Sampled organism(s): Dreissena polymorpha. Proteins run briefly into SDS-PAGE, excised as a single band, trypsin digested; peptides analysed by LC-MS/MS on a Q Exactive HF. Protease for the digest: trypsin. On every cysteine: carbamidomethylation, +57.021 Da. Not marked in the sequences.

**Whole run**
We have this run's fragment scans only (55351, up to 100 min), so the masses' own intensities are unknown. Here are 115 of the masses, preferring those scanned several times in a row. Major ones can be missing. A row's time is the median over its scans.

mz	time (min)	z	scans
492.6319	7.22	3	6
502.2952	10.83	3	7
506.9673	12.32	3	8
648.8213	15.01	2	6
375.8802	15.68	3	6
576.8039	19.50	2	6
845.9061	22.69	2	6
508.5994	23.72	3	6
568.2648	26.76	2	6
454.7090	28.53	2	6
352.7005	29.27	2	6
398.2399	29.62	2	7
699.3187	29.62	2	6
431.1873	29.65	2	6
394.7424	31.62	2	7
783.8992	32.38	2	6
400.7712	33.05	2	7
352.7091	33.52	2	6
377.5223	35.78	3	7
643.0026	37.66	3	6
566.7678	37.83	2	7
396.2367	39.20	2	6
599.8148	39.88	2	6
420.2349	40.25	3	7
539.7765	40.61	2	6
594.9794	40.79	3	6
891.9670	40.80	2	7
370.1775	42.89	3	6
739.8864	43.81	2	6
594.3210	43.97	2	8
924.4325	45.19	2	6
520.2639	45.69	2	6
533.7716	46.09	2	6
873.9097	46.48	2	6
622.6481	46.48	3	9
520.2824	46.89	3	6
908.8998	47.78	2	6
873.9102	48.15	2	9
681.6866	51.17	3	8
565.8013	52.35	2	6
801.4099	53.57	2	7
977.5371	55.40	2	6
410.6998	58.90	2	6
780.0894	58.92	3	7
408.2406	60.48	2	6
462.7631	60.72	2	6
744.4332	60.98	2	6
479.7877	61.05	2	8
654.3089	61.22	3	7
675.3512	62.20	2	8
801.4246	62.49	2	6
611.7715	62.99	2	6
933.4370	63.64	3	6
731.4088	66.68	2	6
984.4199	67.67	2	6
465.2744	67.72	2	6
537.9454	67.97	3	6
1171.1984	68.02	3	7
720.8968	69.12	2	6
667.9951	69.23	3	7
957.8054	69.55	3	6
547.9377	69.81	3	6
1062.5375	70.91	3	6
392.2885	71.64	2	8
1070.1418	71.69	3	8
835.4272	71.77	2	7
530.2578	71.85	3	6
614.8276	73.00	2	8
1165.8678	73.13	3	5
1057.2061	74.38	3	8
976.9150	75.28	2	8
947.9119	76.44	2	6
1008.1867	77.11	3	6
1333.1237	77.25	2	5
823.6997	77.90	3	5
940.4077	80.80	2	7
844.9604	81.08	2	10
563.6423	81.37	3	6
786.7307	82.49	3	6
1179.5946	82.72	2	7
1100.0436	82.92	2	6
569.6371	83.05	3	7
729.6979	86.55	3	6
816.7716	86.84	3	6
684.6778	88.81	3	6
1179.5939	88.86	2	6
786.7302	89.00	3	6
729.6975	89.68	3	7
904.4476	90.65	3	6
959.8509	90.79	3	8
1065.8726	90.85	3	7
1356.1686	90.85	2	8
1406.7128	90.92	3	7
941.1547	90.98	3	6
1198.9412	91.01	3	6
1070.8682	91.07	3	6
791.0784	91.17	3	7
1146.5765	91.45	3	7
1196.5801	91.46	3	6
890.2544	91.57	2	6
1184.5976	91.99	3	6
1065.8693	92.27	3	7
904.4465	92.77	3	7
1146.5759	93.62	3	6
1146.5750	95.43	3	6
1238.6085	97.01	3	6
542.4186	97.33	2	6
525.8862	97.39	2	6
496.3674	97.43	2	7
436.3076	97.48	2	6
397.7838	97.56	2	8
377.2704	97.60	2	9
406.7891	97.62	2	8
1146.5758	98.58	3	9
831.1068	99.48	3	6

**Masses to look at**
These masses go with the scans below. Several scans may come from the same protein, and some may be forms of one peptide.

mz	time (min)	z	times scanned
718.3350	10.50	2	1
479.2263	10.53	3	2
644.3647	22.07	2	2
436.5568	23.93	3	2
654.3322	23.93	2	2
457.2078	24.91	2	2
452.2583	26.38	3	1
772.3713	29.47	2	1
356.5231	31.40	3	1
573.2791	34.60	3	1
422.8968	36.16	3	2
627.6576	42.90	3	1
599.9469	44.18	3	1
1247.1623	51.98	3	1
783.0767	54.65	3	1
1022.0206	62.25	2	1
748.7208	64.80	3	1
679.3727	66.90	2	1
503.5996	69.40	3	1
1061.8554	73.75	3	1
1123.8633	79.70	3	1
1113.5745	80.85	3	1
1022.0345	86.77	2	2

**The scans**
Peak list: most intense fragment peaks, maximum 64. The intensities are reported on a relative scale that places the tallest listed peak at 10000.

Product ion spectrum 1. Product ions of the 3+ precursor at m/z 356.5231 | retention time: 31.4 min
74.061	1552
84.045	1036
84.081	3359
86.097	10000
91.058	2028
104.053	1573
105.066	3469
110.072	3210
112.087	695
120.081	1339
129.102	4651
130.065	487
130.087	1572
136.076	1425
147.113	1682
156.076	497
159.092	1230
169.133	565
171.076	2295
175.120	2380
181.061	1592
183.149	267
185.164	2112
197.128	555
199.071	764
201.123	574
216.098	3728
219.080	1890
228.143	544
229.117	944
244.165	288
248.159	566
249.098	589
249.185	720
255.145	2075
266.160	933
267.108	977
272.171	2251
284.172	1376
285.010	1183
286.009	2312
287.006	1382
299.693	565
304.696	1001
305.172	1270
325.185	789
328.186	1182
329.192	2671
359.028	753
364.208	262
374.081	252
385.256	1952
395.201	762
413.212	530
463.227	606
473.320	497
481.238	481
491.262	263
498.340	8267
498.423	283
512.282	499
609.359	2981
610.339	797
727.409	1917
First choice: VIDMPVEHK
Est. probability: 0.99
Other candidates: none
From: Uncharacterized protein (DPMN_048100, A0A9D4DA43)
Annotation: 74.061 = y1++; 84.045 = imm. E-H2O; 84.081 = imm. K-NH3; 86.097 = imm. L/I; 104.053 = imm. M; 110.072 = imm. H; 129.102 = y1-H2O+; 130.087 = y1-NH3+; 147.113 = y1+; 185.164 = a2+; 266.160 = y2-H2O+; 284.172 = y2+; 305.172 = y5++; 328.186 = b3+; 395.201 = y3-H2O+; 413.212 = y3+; 463.227 = int PVEH; 512.282 = y4+

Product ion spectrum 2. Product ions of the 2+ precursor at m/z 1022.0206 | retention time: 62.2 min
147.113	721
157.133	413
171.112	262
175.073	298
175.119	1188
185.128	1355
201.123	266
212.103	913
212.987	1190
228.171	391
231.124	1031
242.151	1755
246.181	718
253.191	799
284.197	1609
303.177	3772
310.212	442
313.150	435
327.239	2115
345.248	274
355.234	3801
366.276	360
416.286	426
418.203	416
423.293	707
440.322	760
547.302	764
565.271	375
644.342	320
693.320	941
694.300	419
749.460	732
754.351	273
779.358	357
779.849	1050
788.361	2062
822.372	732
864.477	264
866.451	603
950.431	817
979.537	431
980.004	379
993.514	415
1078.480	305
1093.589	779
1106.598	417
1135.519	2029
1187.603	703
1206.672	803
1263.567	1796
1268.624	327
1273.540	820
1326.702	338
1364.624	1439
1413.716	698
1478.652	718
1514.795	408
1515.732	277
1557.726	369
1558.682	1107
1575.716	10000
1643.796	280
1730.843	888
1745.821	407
First choice: IALGLPNTGAGQQEQFDQR
Est. probability: 0.99
Other candidates: none
From: SKI-interacting protein SKIP SNW domain-containing protein (DPMN_096645, A0A9D4L9K2)
Annotation: 157.133 = a2+; 171.112 = int LG; 175.119 = y1+; 185.128 = b2+; 212.103 = int PN; 242.151 = int ALG; 284.197 = int LGL; 303.177 = y2+; 313.150 = int PNT; 327.239 = a4+; 355.234 = b4+; 418.203 = y3+; 565.271 = y4+; 779.358 = y14-H2O++; 779.849 = y14-NH3++; 788.361 = y14++; 822.372 = y6+; 950.431 = y7+; 1078.480 = y8+; 1093.589 = b12+; 1135.519 = y9+; 1263.567 = y11+; 1364.624 = y12+; 1478.652 = y13+; 1558.682 = y14-NH3+; 1575.716 = y14+; 1745.821 = y16+

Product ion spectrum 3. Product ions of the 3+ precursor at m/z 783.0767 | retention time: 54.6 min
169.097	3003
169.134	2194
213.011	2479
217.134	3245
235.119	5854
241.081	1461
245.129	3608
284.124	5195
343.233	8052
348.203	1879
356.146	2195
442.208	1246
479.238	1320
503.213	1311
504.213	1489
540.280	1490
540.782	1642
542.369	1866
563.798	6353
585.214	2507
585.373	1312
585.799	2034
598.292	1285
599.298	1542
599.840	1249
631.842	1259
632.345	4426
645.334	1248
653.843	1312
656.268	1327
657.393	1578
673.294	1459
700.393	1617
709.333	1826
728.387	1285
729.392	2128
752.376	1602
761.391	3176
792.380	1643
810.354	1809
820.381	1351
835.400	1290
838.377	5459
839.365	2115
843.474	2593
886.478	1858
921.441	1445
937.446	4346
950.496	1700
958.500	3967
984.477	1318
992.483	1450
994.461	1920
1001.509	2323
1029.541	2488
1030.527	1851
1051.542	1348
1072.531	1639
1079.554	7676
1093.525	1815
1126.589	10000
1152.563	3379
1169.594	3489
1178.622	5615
First choice: IKPHLMTEEVPADWDAK(+43.01)PVK
Est. probability: 0.85
Other candidates: none
From: Protein disulfide-isomerase (DPMN_032325, A0A9D4M3R1)
Annotation: 284.124 = int PAD; 343.233 = y3+; 348.203 = int PHL; 540.280 = b9++; 540.782 = b9++ iso1; 585.373 = y5+; 656.268 = int PADWDA; 700.393 = y6+; 709.333 = int PHLMTE; 886.478 = y7+; 950.496 = b8+; 984.477 = y8-NH3+; 1001.509 = y8+; 1072.531 = y9+; 1079.554 = b9+; 1152.563 = y10-NH3+; 1169.594 = y10+; 1178.622 = b10+

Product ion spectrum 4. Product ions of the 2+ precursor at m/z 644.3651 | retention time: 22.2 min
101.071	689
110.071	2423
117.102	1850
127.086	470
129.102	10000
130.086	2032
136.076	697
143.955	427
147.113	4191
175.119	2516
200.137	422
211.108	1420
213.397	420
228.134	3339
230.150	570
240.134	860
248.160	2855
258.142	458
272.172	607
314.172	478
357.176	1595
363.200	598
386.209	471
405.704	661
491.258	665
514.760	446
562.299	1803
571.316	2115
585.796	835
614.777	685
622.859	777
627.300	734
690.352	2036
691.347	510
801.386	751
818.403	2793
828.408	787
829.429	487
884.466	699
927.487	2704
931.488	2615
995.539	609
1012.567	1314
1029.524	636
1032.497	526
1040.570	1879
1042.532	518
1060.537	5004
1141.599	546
First choice: unknown

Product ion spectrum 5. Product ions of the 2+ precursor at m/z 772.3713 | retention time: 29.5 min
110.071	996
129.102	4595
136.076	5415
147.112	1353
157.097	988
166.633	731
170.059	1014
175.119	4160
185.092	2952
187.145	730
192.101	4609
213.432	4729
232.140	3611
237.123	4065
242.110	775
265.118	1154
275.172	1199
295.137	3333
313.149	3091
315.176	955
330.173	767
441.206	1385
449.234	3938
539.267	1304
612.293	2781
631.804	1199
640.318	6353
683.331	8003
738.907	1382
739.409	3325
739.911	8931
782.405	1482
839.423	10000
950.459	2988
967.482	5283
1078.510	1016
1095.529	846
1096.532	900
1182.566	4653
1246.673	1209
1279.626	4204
First choice: YTPSQQGVAYSSGAK
Est. probability: 0.99
Other candidates: none
From: SKI-interacting protein SKIP SNW domain-containing protein (DPMN_096645, A0A9D4L9K2)
Annotation: 129.102 = y1-H2O+; 136.076 = imm. Y; 147.112 = y1+; 157.097 = int GV; 185.092 = int PS; 237.123 = a2+; 265.118 = b2+; 275.172 = y3+; 295.137 = int PSQ-H2O; 313.149 = int PSQ; 441.206 = int PSQQ; 449.234 = y5+; 539.267 = y11-H2O++; 612.293 = y6+; 631.804 = y13-NH3++; 640.318 = y13++; 683.331 = y7+; 782.405 = y8+; 839.423 = y9+; 950.459 = y10-NH3+; 967.482 = y10+; 1078.510 = y11-NH3+; 1095.529 = b10+; 1096.532 = b10+ iso1; 1279.626 = y13+

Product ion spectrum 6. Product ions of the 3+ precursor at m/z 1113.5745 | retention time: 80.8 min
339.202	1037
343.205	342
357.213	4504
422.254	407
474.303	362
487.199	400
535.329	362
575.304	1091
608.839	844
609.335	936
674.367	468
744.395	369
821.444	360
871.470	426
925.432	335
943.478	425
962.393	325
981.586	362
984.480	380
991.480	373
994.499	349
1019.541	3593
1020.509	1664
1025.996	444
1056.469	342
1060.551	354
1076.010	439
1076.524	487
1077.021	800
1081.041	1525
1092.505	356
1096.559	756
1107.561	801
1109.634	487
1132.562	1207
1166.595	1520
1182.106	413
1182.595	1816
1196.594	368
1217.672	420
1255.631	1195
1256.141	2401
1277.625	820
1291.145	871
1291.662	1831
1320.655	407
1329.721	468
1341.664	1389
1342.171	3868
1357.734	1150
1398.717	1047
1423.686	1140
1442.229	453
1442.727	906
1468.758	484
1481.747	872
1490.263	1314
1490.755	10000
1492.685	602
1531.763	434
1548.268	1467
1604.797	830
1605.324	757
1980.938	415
First choice: GKHVIFSIVGAFTPTCQAEQFPTFVADIEK picked at isotope +1
Est. probability: 0.90
Other candidates: none
From: Peroxiredoxin-5 (DPMN_086553, A0A9D4KR41)
Annotation: 422.254 = b4+; 535.329 = b5+; 575.304 = y5+; 674.367 = y6+; 821.444 = y7+; 981.586 = b9+; 1019.541 = y9+; 1107.561 = p-NH3+++; 1109.634 = b11+; 1166.595 = y10+; 1277.625 = y11-NH3+; 1423.686 = y12+; 1531.763 = b28++; 1604.797 = y14-H2O+; 1980.938 = y17+

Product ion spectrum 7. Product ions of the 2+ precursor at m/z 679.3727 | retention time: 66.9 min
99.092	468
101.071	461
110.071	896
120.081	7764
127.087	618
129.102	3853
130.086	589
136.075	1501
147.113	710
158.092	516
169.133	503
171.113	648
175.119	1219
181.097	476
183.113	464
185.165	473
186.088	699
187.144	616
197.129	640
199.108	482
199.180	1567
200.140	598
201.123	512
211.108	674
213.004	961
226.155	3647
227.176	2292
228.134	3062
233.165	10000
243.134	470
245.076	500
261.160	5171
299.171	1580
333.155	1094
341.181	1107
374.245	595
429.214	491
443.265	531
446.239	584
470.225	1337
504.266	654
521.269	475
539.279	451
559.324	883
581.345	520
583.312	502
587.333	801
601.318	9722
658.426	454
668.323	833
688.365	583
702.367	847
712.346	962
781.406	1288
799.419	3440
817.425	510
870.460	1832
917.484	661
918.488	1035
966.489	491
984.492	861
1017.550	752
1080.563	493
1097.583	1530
First choice: FILNAPTPKDEL
Est. probability: 0.99
Other candidates: none
From: Thioredoxin domain-containing protein (DPMN_031692, A0A9D4M3L0)
Annotation: 120.081 = imm. F; 158.092 = int NA-CO; 171.113 = int PT-CO; 181.097 = int PT-H2O; 186.088 = int NA; 199.108 = int PT; 199.180 = int IL-CO; 200.140 = int LN-CO; 226.155 = int PK; 227.176 = int IL; 228.134 = int LN; 233.165 = a2+; 243.134 = y2-H2O+; 245.076 = int DE; 261.160 = b2+; 299.171 = int LNA; 341.181 = int PKD; 374.245 = b3+; 470.225 = int PKDE; 504.266 = y4+; 539.279 = int PTPKD; 559.324 = b5+; 583.312 = y5-H2O+; 601.318 = y5+; 668.323 = int PTPKDE; 702.367 = y6+; 781.406 = y7-H2O+; 799.419 = y7+; 870.460 = y8+; 966.489 = y9-H2O+; 984.492 = y9+; 1080.563 = b10-NH3+

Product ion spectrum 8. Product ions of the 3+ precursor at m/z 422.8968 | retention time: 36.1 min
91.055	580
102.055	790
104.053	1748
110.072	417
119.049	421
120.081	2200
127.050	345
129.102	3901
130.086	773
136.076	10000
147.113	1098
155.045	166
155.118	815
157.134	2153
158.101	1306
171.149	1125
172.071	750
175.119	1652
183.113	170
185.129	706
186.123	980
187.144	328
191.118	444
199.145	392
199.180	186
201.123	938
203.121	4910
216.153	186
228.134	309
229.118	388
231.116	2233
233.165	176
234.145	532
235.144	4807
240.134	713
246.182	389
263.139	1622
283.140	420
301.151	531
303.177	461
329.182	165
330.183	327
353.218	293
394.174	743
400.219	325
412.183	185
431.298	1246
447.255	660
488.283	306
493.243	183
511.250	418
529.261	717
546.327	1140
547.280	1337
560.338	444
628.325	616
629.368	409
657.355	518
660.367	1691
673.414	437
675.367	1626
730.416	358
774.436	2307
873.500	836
First choice: YVMVVEDGKVK
Est. probability: 0.99
Other candidates: none
From: Peroxiredoxin-5 (DPMN_086553, A0A9D4KR41)
Annotation: 102.055 = imm. E; 104.053 = imm. M; 129.102 = y1-H2O+; 130.086 = y1-NH3+; 136.076 = imm. Y; 147.113 = y1+; 171.149 = int VV-CO; 186.123 = int GK; 199.145 = int VV; 201.123 = int VE-CO; 203.121 = int VM-CO; 216.153 = y4++; 229.118 = int VE; 231.116 = int VM; 235.144 = a2+; 246.182 = y2+; 263.139 = b2+; 301.151 = int DGK; 329.182 = y6-H2O++; 330.183 = int VMV; 394.174 = b3+; 400.219 = int DGKV; 431.298 = y4+; 493.243 = b4+; 511.250 = b9++; 546.327 = y5+; 657.355 = y6-H2O+; 675.367 = y6+; 774.436 = y7+; 873.500 = y8+

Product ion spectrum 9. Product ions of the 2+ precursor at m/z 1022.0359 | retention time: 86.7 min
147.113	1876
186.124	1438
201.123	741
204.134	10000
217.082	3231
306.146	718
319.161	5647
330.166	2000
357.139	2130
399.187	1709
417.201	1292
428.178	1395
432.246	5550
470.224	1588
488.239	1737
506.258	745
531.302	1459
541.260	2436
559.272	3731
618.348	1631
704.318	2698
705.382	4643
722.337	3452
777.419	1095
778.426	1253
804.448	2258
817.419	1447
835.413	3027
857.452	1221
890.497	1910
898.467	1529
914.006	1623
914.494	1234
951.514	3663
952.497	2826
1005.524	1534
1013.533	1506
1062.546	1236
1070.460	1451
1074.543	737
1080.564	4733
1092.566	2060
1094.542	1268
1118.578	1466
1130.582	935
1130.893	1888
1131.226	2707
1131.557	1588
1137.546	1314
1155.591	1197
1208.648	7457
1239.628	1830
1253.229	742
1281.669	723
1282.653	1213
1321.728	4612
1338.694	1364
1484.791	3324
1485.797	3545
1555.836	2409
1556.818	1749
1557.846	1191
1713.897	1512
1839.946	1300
First choice: TDLSAAYIKEFVSSVLDGK
Est. probability: 0.99
Other candidates: none
From: Protein disulfide-isomerase (DPMN_032325, A0A9D4M3R1)
Annotation: 147.113 = y1+; 186.124 = y2-H2O+; 201.123 = int LS; 204.134 = y2+; 217.082 = b2+; 306.146 = int AAY; 319.161 = y3+; 330.166 = b3+; 399.187 = b4-H2O+; 417.201 = b4+; 432.246 = y4+; 470.224 = b5-H2O+; 488.239 = b5+; 541.260 = b6-H2O+; 559.272 = b6+; 618.348 = y6+; 704.318 = b7-H2O+; 705.382 = y7+; 722.337 = b7+; 778.426 = y14++; 804.448 = y8+; 817.419 = b8-H2O+; 835.413 = b8+; 857.452 = y16++; 914.006 = y17++; 951.514 = y9+; 1013.533 = p-NH3++; 1062.546 = y10-H2O+; 1074.543 = b10-H2O+; 1080.564 = y10+; 1092.566 = b10+; 1208.648 = y11+; 1239.628 = b11+; 1321.728 = y12+; 1338.694 = b12+; 1484.791 = y13+; 1485.797 = y13+ iso1; 1555.836 = y14+; 1713.897 = y16+; 1839.946 = b17+

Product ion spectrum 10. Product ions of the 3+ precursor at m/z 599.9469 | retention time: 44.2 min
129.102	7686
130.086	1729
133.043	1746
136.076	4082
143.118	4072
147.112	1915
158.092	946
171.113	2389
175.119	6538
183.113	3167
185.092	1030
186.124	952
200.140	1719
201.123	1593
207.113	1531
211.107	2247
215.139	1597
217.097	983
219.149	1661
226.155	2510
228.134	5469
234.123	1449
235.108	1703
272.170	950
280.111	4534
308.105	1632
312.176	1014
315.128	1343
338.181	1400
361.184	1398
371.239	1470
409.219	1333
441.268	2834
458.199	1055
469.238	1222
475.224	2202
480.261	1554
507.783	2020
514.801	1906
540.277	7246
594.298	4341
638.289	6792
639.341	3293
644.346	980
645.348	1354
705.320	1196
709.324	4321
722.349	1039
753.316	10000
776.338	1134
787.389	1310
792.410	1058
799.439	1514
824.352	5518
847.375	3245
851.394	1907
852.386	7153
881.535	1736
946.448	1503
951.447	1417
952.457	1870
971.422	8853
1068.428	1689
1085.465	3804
First choice: CFPKN(+0.98)GAAVVDYNGER
Est. probability: 0.90
Other candidates: none
From: Protein disulfide-isomerase (DPMN_032325, A0A9D4M3R1)
Annotation: 133.043 = a1+; 136.076 = imm. Y; 158.092 = y1-NH3+; 175.119 = y1+; 280.111 = a2+; 308.105 = b2+; 315.128 = int N(+0.98)GAA; 361.184 = y3+; 458.199 = y4-NH3+; 469.238 = int PKN(+0.98)GA; 475.224 = y4+; 540.277 = int PKN(+0.98)GAA; 638.289 = y5+; 753.316 = y6+; 776.338 = b7+; 847.375 = b8+; 852.386 = y7+; 946.448 = b9+; 951.447 = y8+

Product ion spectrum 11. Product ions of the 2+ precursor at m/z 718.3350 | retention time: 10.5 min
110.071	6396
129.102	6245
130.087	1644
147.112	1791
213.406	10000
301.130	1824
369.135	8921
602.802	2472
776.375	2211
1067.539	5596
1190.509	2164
First choice: CAHYKAESENVK
Est. probability: 0.90
Other candidates: none
From: Uncharacterized protein (DPMN_035792, A0A9D4MBB1)
Annotation: 110.071 = imm. H; 129.102 = y1-H2O+; 130.087 = y1-NH3+; 147.112 = y1+; 301.130 = int HY; 369.135 = b3+; 602.802 = y10++; 776.375 = y7+; 1067.539 = y9+; 1190.509 = b10+

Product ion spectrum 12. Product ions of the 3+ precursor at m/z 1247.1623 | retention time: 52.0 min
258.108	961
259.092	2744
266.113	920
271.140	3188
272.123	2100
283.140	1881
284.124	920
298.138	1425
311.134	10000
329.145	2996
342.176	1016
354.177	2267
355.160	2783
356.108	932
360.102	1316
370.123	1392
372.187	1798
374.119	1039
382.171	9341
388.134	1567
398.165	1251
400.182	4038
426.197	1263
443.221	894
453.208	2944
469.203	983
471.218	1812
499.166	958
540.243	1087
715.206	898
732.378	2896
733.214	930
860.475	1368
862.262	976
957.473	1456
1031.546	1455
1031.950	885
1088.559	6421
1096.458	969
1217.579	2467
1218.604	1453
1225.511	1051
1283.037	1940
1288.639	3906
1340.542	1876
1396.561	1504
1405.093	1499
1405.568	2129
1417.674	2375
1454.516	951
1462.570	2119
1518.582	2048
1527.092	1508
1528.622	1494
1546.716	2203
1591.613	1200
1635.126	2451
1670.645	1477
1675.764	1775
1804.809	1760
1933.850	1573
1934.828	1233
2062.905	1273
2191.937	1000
First choice: EAAGAASEEDEDDEEEEEEEEEAEGGNKKLDDEL
Est. probability: 0.99
Other candidates: none
From: Protein disulfide-isomerase (DPMN_032325, A0A9D4M3R1)
Annotation: 258.108 = int AEG; 259.092 = int EE; 271.140 = int AAGA; 272.123 = b3+; 311.134 = b4-H2O+; 329.145 = b4+; 356.108 = int EED-H2O; 360.102 = int DED; 370.123 = int EEE-H2O; 372.187 = a5+; 374.119 = int EED; 382.171 = b5-H2O+; 388.134 = int EEE; 400.182 = b5+; 443.221 = a6+; 453.208 = b6-H2O+; 471.218 = b6+; 540.243 = b7-H2O+; 732.378 = y6+; 860.475 = y7+; 957.473 = y8-NH3+; 1031.546 = y9+; 1031.950 = y18++; 1088.559 = y10+; 1096.458 = y19++; 1225.511 = y21++; 1283.037 = y22++; 1288.639 = y12+; 1340.542 = y23++; 1396.561 = y24-NH3++; 1417.674 = y13+; 1462.570 = y25++; 1518.582 = y26-NH3++; 1527.092 = y26++; 1546.716 = y14+; 1591.613 = y27++; 1635.126 = y28++; 1670.645 = y29++; 1675.764 = y15+; 1804.809 = y16+; 1933.850 = y17+; 2062.905 = y18+; 2191.937 = y19+

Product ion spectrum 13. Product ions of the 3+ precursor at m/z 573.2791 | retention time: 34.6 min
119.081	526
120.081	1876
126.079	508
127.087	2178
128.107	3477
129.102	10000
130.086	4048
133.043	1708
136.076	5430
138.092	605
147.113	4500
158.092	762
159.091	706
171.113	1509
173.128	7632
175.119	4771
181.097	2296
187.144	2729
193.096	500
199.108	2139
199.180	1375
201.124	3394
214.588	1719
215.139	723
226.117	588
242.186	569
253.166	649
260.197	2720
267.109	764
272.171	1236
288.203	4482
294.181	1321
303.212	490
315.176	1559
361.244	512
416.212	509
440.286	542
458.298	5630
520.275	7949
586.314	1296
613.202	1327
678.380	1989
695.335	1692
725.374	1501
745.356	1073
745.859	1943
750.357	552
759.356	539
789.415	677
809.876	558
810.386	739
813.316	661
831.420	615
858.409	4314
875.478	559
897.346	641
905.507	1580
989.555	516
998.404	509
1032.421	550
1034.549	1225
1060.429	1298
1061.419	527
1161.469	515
First choice: VTCGEHEVQGYPTLK
Est. probability: 0.99
Other candidates: none
From: Thioredoxin domain-containing protein (DPMN_031692, A0A9D4M3L0)
Annotation: 129.102 = y1-H2O+; 130.086 = y1-NH3+; 133.043 = imm. C(cam); 136.076 = imm. Y; 147.113 = y1+; 173.128 = a2+; 201.124 = b2+; 242.186 = y2-H2O+; 260.197 = y2+; 361.244 = y3+; 440.286 = y4-H2O+; 458.298 = y4+; 586.314 = y10++; 678.380 = y6+; 750.357 = y13-H2O++; 759.356 = y13++; 789.415 = y7-NH3+; 809.876 = y14++; 813.316 = b7+; 905.507 = y8+; 1034.549 = y9+

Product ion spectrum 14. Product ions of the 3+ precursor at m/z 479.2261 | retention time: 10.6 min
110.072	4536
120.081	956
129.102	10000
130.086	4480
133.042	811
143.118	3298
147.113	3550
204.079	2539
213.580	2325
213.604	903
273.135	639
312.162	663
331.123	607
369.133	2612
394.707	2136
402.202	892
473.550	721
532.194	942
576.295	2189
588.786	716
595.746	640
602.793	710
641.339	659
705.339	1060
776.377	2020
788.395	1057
The same neutral mass as scan 11, at another charge and at about the same time. The peaks in common include scan 11's b3+, y1+, y7+ and y10++.
First choice: CAHYKAESENVK
Est. probability: 0.99
Other candidates: none
From: Uncharacterized protein (DPMN_035792, A0A9D4MBB1)
Annotation: 110.072 = imm. H; 129.102 = y1-H2O+; 130.086 = y1-NH3+; 133.042 = a1+; 147.113 = y1+; 204.079 = a2+; 331.123 = int SEN; 369.133 = b3+; 402.202 = y10+++; 473.550 = p-NH3+++; 532.194 = b4+; 576.295 = y5+; 595.746 = b10++; 602.793 = y10++; 705.339 = y6+; 776.377 = y7+

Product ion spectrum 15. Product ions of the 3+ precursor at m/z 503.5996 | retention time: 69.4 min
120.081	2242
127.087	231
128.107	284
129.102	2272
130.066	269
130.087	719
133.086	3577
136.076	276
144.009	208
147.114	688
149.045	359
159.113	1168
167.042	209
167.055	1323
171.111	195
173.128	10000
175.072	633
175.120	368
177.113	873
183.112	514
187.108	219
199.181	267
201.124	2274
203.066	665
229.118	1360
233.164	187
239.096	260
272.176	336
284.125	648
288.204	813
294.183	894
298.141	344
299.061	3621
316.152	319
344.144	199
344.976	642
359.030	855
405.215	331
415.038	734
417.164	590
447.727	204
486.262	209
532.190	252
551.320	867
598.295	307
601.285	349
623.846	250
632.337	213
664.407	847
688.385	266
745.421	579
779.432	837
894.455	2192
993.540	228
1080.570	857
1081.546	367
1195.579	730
First choice: SLIDSVDDLKEFK
Est. probability: 0.99
Other candidates: none
From: Thioredoxin domain-containing protein (DPMN_031692, A0A9D4M3L0)
Annotation: 120.081 = imm. F; 129.102 = y1-H2O+; 130.087 = y1-NH3+; 147.114 = y1+; 159.113 = int SV-CO; 173.128 = a2+; 175.072 = int DS-CO; 183.112 = b2-H2O+; 187.108 = int SV; 201.124 = b2+; 203.066 = int DS; 229.118 = int ID; 294.183 = y2+; 298.141 = int IDS-H2O; 316.152 = int IDS; 344.144 = int DDL; 405.215 = y3-H2O+; 417.164 = int DSVD; 447.727 = y7++; 551.320 = y4+; 598.295 = y10++; 664.407 = y5+; 779.432 = y6+; 894.455 = y7+; 993.540 = y8+; 1080.570 = y9+; 1195.579 = y10+

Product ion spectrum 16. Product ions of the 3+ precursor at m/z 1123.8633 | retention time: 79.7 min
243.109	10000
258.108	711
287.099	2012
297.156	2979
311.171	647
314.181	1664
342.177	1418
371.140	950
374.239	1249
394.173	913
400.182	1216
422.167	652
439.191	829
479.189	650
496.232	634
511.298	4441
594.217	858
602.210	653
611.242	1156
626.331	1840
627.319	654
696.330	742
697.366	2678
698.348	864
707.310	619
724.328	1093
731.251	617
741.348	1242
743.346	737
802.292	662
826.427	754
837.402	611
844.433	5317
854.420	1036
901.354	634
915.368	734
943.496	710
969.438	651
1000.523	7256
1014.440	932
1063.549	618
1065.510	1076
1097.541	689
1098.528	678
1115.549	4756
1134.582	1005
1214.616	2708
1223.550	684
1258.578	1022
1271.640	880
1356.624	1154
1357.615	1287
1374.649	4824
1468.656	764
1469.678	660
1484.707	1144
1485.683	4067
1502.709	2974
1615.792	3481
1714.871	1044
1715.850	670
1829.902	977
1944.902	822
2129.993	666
First choice: no confident match

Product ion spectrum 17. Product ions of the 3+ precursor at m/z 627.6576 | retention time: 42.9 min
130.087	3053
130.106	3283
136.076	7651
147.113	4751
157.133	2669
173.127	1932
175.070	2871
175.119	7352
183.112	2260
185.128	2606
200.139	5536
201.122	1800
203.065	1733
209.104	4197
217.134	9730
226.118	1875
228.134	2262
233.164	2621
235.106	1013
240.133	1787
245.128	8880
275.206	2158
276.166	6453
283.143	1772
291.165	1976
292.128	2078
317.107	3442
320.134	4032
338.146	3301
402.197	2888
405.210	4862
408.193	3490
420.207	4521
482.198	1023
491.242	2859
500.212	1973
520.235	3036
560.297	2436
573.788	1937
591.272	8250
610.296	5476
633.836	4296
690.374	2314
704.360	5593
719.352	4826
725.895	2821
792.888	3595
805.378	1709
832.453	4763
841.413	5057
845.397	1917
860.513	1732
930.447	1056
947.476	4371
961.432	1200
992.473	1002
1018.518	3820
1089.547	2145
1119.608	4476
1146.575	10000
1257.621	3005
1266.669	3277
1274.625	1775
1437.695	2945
First choice: AKPFYQGAADKLADETR
Est. probability: 0.99
Other candidates: none
From: Thioredoxin domain-containing protein (DPMN_031692, A0A9D4M3L0)
Annotation: 136.076 = imm. Y; 157.133 = int LA-CO; 175.119 = y1+; 183.112 = b2-NH3+; 185.128 = int LA; 200.139 = b2+; 217.134 = int PF-CO; 245.128 = int PF; 276.166 = y2+; 292.128 = int YQ; 405.210 = y3+; 408.193 = int PFY; 520.235 = y4+; 573.788 = y11++; 591.272 = y5+; 704.360 = y6+; 719.352 = y13++; 792.888 = y14++; 832.453 = y7+; 841.413 = y15++; 930.447 = y8-NH3+; 947.476 = y8+; 1018.518 = y9+; 1089.547 = y10+; 1146.575 = y11+; 1274.625 = y12+; 1437.695 = y13+

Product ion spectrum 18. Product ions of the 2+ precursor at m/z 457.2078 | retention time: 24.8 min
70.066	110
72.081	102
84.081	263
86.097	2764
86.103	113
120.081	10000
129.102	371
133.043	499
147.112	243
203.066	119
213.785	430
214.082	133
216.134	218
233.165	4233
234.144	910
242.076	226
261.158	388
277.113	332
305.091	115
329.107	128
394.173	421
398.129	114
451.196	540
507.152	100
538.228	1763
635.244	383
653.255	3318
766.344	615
First choice: FLDSGCSK
Est. probability: 0.99
Other candidates: none
From: Protein disulfide-isomerase (DPMN_032325, A0A9D4M3R1)
Annotation: 84.081 = imm. K-NH3; 86.097 = imm. L/I; 120.081 = imm. F; 129.102 = y1-H2O+; 133.043 = imm. C(cam); 147.112 = y1+; 203.066 = int DS; 216.134 = y2-H2O+; 233.165 = a2+; 234.144 = y2+; 261.158 = b2+; 305.091 = int SGC; 394.173 = y3+; 451.196 = y4+; 538.228 = y5+; 635.244 = y6-H2O+; 653.255 = y6+; 766.344 = y7+

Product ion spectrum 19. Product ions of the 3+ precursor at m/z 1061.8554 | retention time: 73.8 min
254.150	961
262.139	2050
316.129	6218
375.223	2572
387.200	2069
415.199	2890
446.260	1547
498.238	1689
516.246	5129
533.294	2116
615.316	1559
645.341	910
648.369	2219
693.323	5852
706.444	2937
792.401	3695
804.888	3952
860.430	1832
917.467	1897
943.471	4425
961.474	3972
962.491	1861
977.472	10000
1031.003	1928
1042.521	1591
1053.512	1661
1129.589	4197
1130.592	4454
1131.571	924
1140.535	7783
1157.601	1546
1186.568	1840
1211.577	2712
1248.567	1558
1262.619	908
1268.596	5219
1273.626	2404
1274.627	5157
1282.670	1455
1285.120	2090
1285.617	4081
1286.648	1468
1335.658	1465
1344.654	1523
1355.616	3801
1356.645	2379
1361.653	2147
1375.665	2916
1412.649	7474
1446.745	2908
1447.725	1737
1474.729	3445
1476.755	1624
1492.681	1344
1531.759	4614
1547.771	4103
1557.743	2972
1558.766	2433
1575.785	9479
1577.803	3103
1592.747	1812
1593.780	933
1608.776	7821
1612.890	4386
First choice: TVWEVPNRYESLTPVGSGAYGQVCSALDK
Est. probability: 0.99
Other candidates: none
From: mitogen-activated protein kinase (DPMN_122133, A0A9D4JU70)
Annotation: 254.150 = int PVG; 262.139 = y2+; 316.129 = int WE; 375.223 = y3+; 387.200 = b3+; 415.199 = int VWE; 446.260 = y4+; 498.238 = b4-H2O+; 516.246 = b4+; 533.294 = y5+; 615.316 = b5+; 693.323 = y6+; 792.401 = y7+; 804.888 = y16++; 977.472 = y9+; 1140.535 = y10+; 1211.577 = y11+; 1268.596 = y12+; 1274.627 = b10+; 1285.120 = y24++; 1285.617 = y24++ iso1; 1355.616 = y13+; 1361.653 = b11+; 1412.649 = y14+; 1446.745 = a12+; 1474.729 = b12+; 1558.766 = b13-NH3+; 1575.785 = b13+; 1608.776 = y16+

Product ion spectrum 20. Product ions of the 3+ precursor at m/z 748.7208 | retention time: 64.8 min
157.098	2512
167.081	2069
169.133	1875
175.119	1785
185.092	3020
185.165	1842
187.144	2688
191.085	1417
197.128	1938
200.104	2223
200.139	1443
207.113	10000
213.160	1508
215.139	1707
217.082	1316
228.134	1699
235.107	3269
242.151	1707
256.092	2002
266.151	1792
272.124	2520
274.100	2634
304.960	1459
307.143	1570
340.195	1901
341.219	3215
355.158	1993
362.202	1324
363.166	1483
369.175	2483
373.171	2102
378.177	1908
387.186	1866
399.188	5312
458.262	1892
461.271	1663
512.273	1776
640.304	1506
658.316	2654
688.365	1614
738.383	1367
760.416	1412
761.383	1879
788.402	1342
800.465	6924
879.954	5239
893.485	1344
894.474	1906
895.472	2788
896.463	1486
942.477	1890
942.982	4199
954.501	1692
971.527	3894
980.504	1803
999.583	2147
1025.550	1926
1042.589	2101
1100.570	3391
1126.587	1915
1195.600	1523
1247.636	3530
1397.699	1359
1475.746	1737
First choice: VGDTLPSVDLFEGNPGGKVNTK
Est. probability: 0.99
Other candidates: none
From: Peroxiredoxin-5 (DPMN_086553, A0A9D4KR41)
Annotation: 157.098 = b2+; 272.124 = b3+; 340.195 = int PGGK; 355.158 = b4-H2O+; 362.202 = y3+; 373.171 = b4+; 387.186 = int GDTL; 399.188 = int PSVD; 461.271 = y4+; 512.273 = int PSVDL; 738.383 = y14++; 800.465 = y8+; 879.954 = y17++; 954.501 = y10-NH3+; 971.527 = y10+; 1100.570 = y11+; 1126.587 = b11-H2O+; 1247.636 = y12+; 1475.746 = y14+

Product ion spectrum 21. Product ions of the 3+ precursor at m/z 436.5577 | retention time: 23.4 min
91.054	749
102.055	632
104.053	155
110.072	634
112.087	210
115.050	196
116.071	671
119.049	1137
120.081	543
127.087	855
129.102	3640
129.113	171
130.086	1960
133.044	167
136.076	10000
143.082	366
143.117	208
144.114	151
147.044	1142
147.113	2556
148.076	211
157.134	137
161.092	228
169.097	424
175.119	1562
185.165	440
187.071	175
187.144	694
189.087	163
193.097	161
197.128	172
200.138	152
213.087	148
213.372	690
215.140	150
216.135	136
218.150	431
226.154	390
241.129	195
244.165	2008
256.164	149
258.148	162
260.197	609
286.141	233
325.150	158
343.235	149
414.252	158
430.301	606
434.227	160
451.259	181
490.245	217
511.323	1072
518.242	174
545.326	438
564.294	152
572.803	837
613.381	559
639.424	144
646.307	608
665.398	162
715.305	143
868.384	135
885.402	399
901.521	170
First choice: YGGENNKDGLIK
Est. probability: 0.99
Other candidates: none
From: Thioredoxin domain-containing protein (DPMN_031692, A0A9D4M3L0)
Annotation: 102.055 = imm. E; 115.050 = int GG; 129.102 = y1-H2O+; 130.086 = y1-NH3+; 136.076 = imm. Y; 147.113 = y1+; 187.071 = int GE; 187.144 = y3++; 193.097 = a2+; 260.197 = y2+; 286.141 = int DGL; 430.301 = y4+; 451.259 = y8++; 545.326 = y5+; 564.294 = y11-NH3++; 572.803 = y11++; 901.521 = y8+

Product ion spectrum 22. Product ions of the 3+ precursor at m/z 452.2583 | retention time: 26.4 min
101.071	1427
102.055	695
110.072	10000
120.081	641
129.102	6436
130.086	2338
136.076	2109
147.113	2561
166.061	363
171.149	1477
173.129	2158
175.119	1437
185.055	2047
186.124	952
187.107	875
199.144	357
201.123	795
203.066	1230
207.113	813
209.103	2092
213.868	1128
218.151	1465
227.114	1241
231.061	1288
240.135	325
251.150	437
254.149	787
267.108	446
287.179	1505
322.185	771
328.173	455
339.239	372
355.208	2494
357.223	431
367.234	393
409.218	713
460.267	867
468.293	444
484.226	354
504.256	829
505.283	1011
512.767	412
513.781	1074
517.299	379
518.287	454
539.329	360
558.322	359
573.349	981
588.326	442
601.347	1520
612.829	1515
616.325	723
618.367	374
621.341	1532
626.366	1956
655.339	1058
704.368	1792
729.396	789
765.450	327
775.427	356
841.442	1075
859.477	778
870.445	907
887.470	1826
First choice: LSRPFQSAIHAK
Est. probability: 0.99
Other candidates: none
From: mitogen-activated protein kinase (DPMN_122133, A0A9D4JU70)
Annotation: 101.071 = imm. Q; 110.072 = imm. H; 120.081 = imm. F; 129.102 = y1-H2O+; 130.086 = y1-NH3+; 147.113 = y1+; 173.129 = a2+; 201.123 = b2+; 209.103 = int HA; 218.151 = y2+; 251.150 = int IH; 322.185 = int AIH; 355.208 = y3+; 357.223 = b3+; 409.218 = int SAIH; 468.293 = y4+; 539.329 = y5+; 573.349 = a5+; 601.347 = b5+; 612.829 = y11-NH3++; 621.341 = y11++; 626.366 = y6+; 729.396 = b6+; 859.477 = a8+; 870.445 = b8-NH3+; 887.470 = b8+

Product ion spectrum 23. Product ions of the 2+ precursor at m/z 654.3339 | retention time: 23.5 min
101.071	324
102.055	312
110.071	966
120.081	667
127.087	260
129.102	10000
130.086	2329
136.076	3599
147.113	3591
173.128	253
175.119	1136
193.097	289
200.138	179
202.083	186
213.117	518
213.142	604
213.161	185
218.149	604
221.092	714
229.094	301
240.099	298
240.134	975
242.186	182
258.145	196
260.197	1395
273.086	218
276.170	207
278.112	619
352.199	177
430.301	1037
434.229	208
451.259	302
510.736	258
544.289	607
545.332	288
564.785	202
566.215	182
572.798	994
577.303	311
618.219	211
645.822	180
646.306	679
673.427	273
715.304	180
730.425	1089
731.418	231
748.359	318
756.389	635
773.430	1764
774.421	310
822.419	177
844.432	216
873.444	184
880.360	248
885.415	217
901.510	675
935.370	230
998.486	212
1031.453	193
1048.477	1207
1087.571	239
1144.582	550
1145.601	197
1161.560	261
Same neutral mass as scan 21, in a different charge state and at about the same time. Recurring here: scan 21's y1+, y2+, y4+, y5+, y8+, y8++ and y11++.
First choice: YGGENNKDGLIK
Est. probability: 0.99
Other candidates: none
From: Thioredoxin domain-containing protein (DPMN_031692, A0A9D4M3L0)
Annotation: 102.055 = imm. E; 129.102 = y1-H2O+; 130.086 = y1-NH3+; 136.076 = imm. Y; 147.113 = y1+; 193.097 = a2+; 221.092 = b2+; 229.094 = int NN; 242.186 = y2-H2O+; 260.197 = y2+; 278.112 = b3+; 430.301 = y4+; 451.259 = y8++; 544.289 = y10++; 545.332 = y5+; 572.798 = y11++; 618.219 = b6-NH3+; 645.822 = p-NH3++; 673.427 = y6+; 901.510 = y8+; 935.370 = b9+; 1031.453 = b10-NH3+; 1048.477 = b10+; 1087.571 = y10+; 1144.582 = y11+; 1161.560 = b11+

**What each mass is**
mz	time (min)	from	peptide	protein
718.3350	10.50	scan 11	CAHYKAESENVK	Uncharacterized protein (A0A9D4MBB1)
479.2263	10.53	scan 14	CAHYKAESENVK	Uncharacterized protein (A0A9D4MBB1)
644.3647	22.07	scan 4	not assigned	-
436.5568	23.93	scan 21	YGGENNKDGLIK	Thioredoxin domain-containing protein (A0A9D4M3L0)
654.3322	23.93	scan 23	YGGENNKDGLIK	Thioredoxin domain-containing protein (A0A9D4M3L0)
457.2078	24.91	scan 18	FLDSGCSK	Protein disulfide-isomerase (A0A9D4M3R1)
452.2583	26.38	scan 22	LSRPFQSAIHAK	mitogen-activated protein kinase (A0A9D4JU70)
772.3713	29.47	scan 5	YTPSQQGVAYSSGAK	SKI-interacting protein SKIP SNW domain-containing protein (A0A9D4L9K2)
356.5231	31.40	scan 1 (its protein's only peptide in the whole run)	VIDMPVEHK	Uncharacterized protein (A0A9D4DA43) (rests on one peptide)
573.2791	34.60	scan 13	VTCGEHEVQGYPTLK	Thioredoxin domain-containing protein (A0A9D4M3L0)
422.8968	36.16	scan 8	YVMVVEDGKVK	Peroxiredoxin-5 (A0A9D4KR41)
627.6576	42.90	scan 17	AKPFYQGAADKLADETR	Thioredoxin domain-containing protein (A0A9D4M3L0)
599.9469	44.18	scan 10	CFPKN(+0.98)GAAVVDYNGER	Protein disulfide-isomerase (A0A9D4M3R1)
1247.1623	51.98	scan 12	EAAGAASEEDEDDEEEEEEEEEAEGGNKKLDDEL	Protein disulfide-isomerase (A0A9D4M3R1)
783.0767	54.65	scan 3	IKPHLMTEEVPADWDAK(+43.01)PVK	Protein disulfide-isomerase (A0A9D4M3R1)
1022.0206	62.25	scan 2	IALGLPNTGAGQQEQFDQR	SKI-interacting protein SKIP SNW domain-containing protein (A0A9D4L9K2)
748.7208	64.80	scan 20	VGDTLPSVDLFEGNPGGKVNTK	Peroxiredoxin-5 (A0A9D4KR41)
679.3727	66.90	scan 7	FILNAPTPKDEL	Thioredoxin domain-containing protein (A0A9D4M3L0)
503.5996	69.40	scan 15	SLIDSVDDLKEFK	Thioredoxin domain-containing protein (A0A9D4M3L0)
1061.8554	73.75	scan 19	TVWEVPNRYESLTPVGSGAYGQVCSALDK	mitogen-activated protein kinase (A0A9D4JU70)
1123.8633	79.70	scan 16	not assigned	-
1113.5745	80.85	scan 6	GKHVIFSIVGAFTPTCQAEQFPTFVADIEK picked at isotope +1	Peroxiredoxin-5 (A0A9D4KR41)
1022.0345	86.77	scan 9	TDLSAAYIKEFVSSVLDGK	Protein disulfide-isomerase (A0A9D4M3R1)

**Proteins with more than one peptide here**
- Scans 2 and 5: 2 peptides of SKI-interacting protein SKIP SNW domain-containing protein (DPMN_096645, A0A9D4L9K2). These scans cover residues 178-192 and 391-409 of its 532 residues.
- Scans 3, 9, 10, 12 and 18: 5 peptides of Protein disulfide-isomerase (DPMN_032325, A0A9D4M3R1). These scans cover residues 328-366, 441-456 and 464-505 of its 505 residues.
- Scans 6, 8 and 20: 3 peptides of Peroxiredoxin-5 (DPMN_086553, A0A9D4KR41). These scans cover residues 36-57, 63-92 and 157-167 of its 190 residues.
- Scans 7, 13, 15, 17, 21 and 23: 5 peptides of Thioredoxin domain-containing protein (DPMN_031692, A0A9D4M3L0). These scans cover residues 26-38, 235-246, 455-469, 681-697 and 748-759 of its 759 residues.
- Scans 19 and 22: 2 peptides of mitogen-activated protein kinase (DPMN_122133, A0A9D4JU70). These scans cover residues 19-47 and 58-69 of its 360 residues.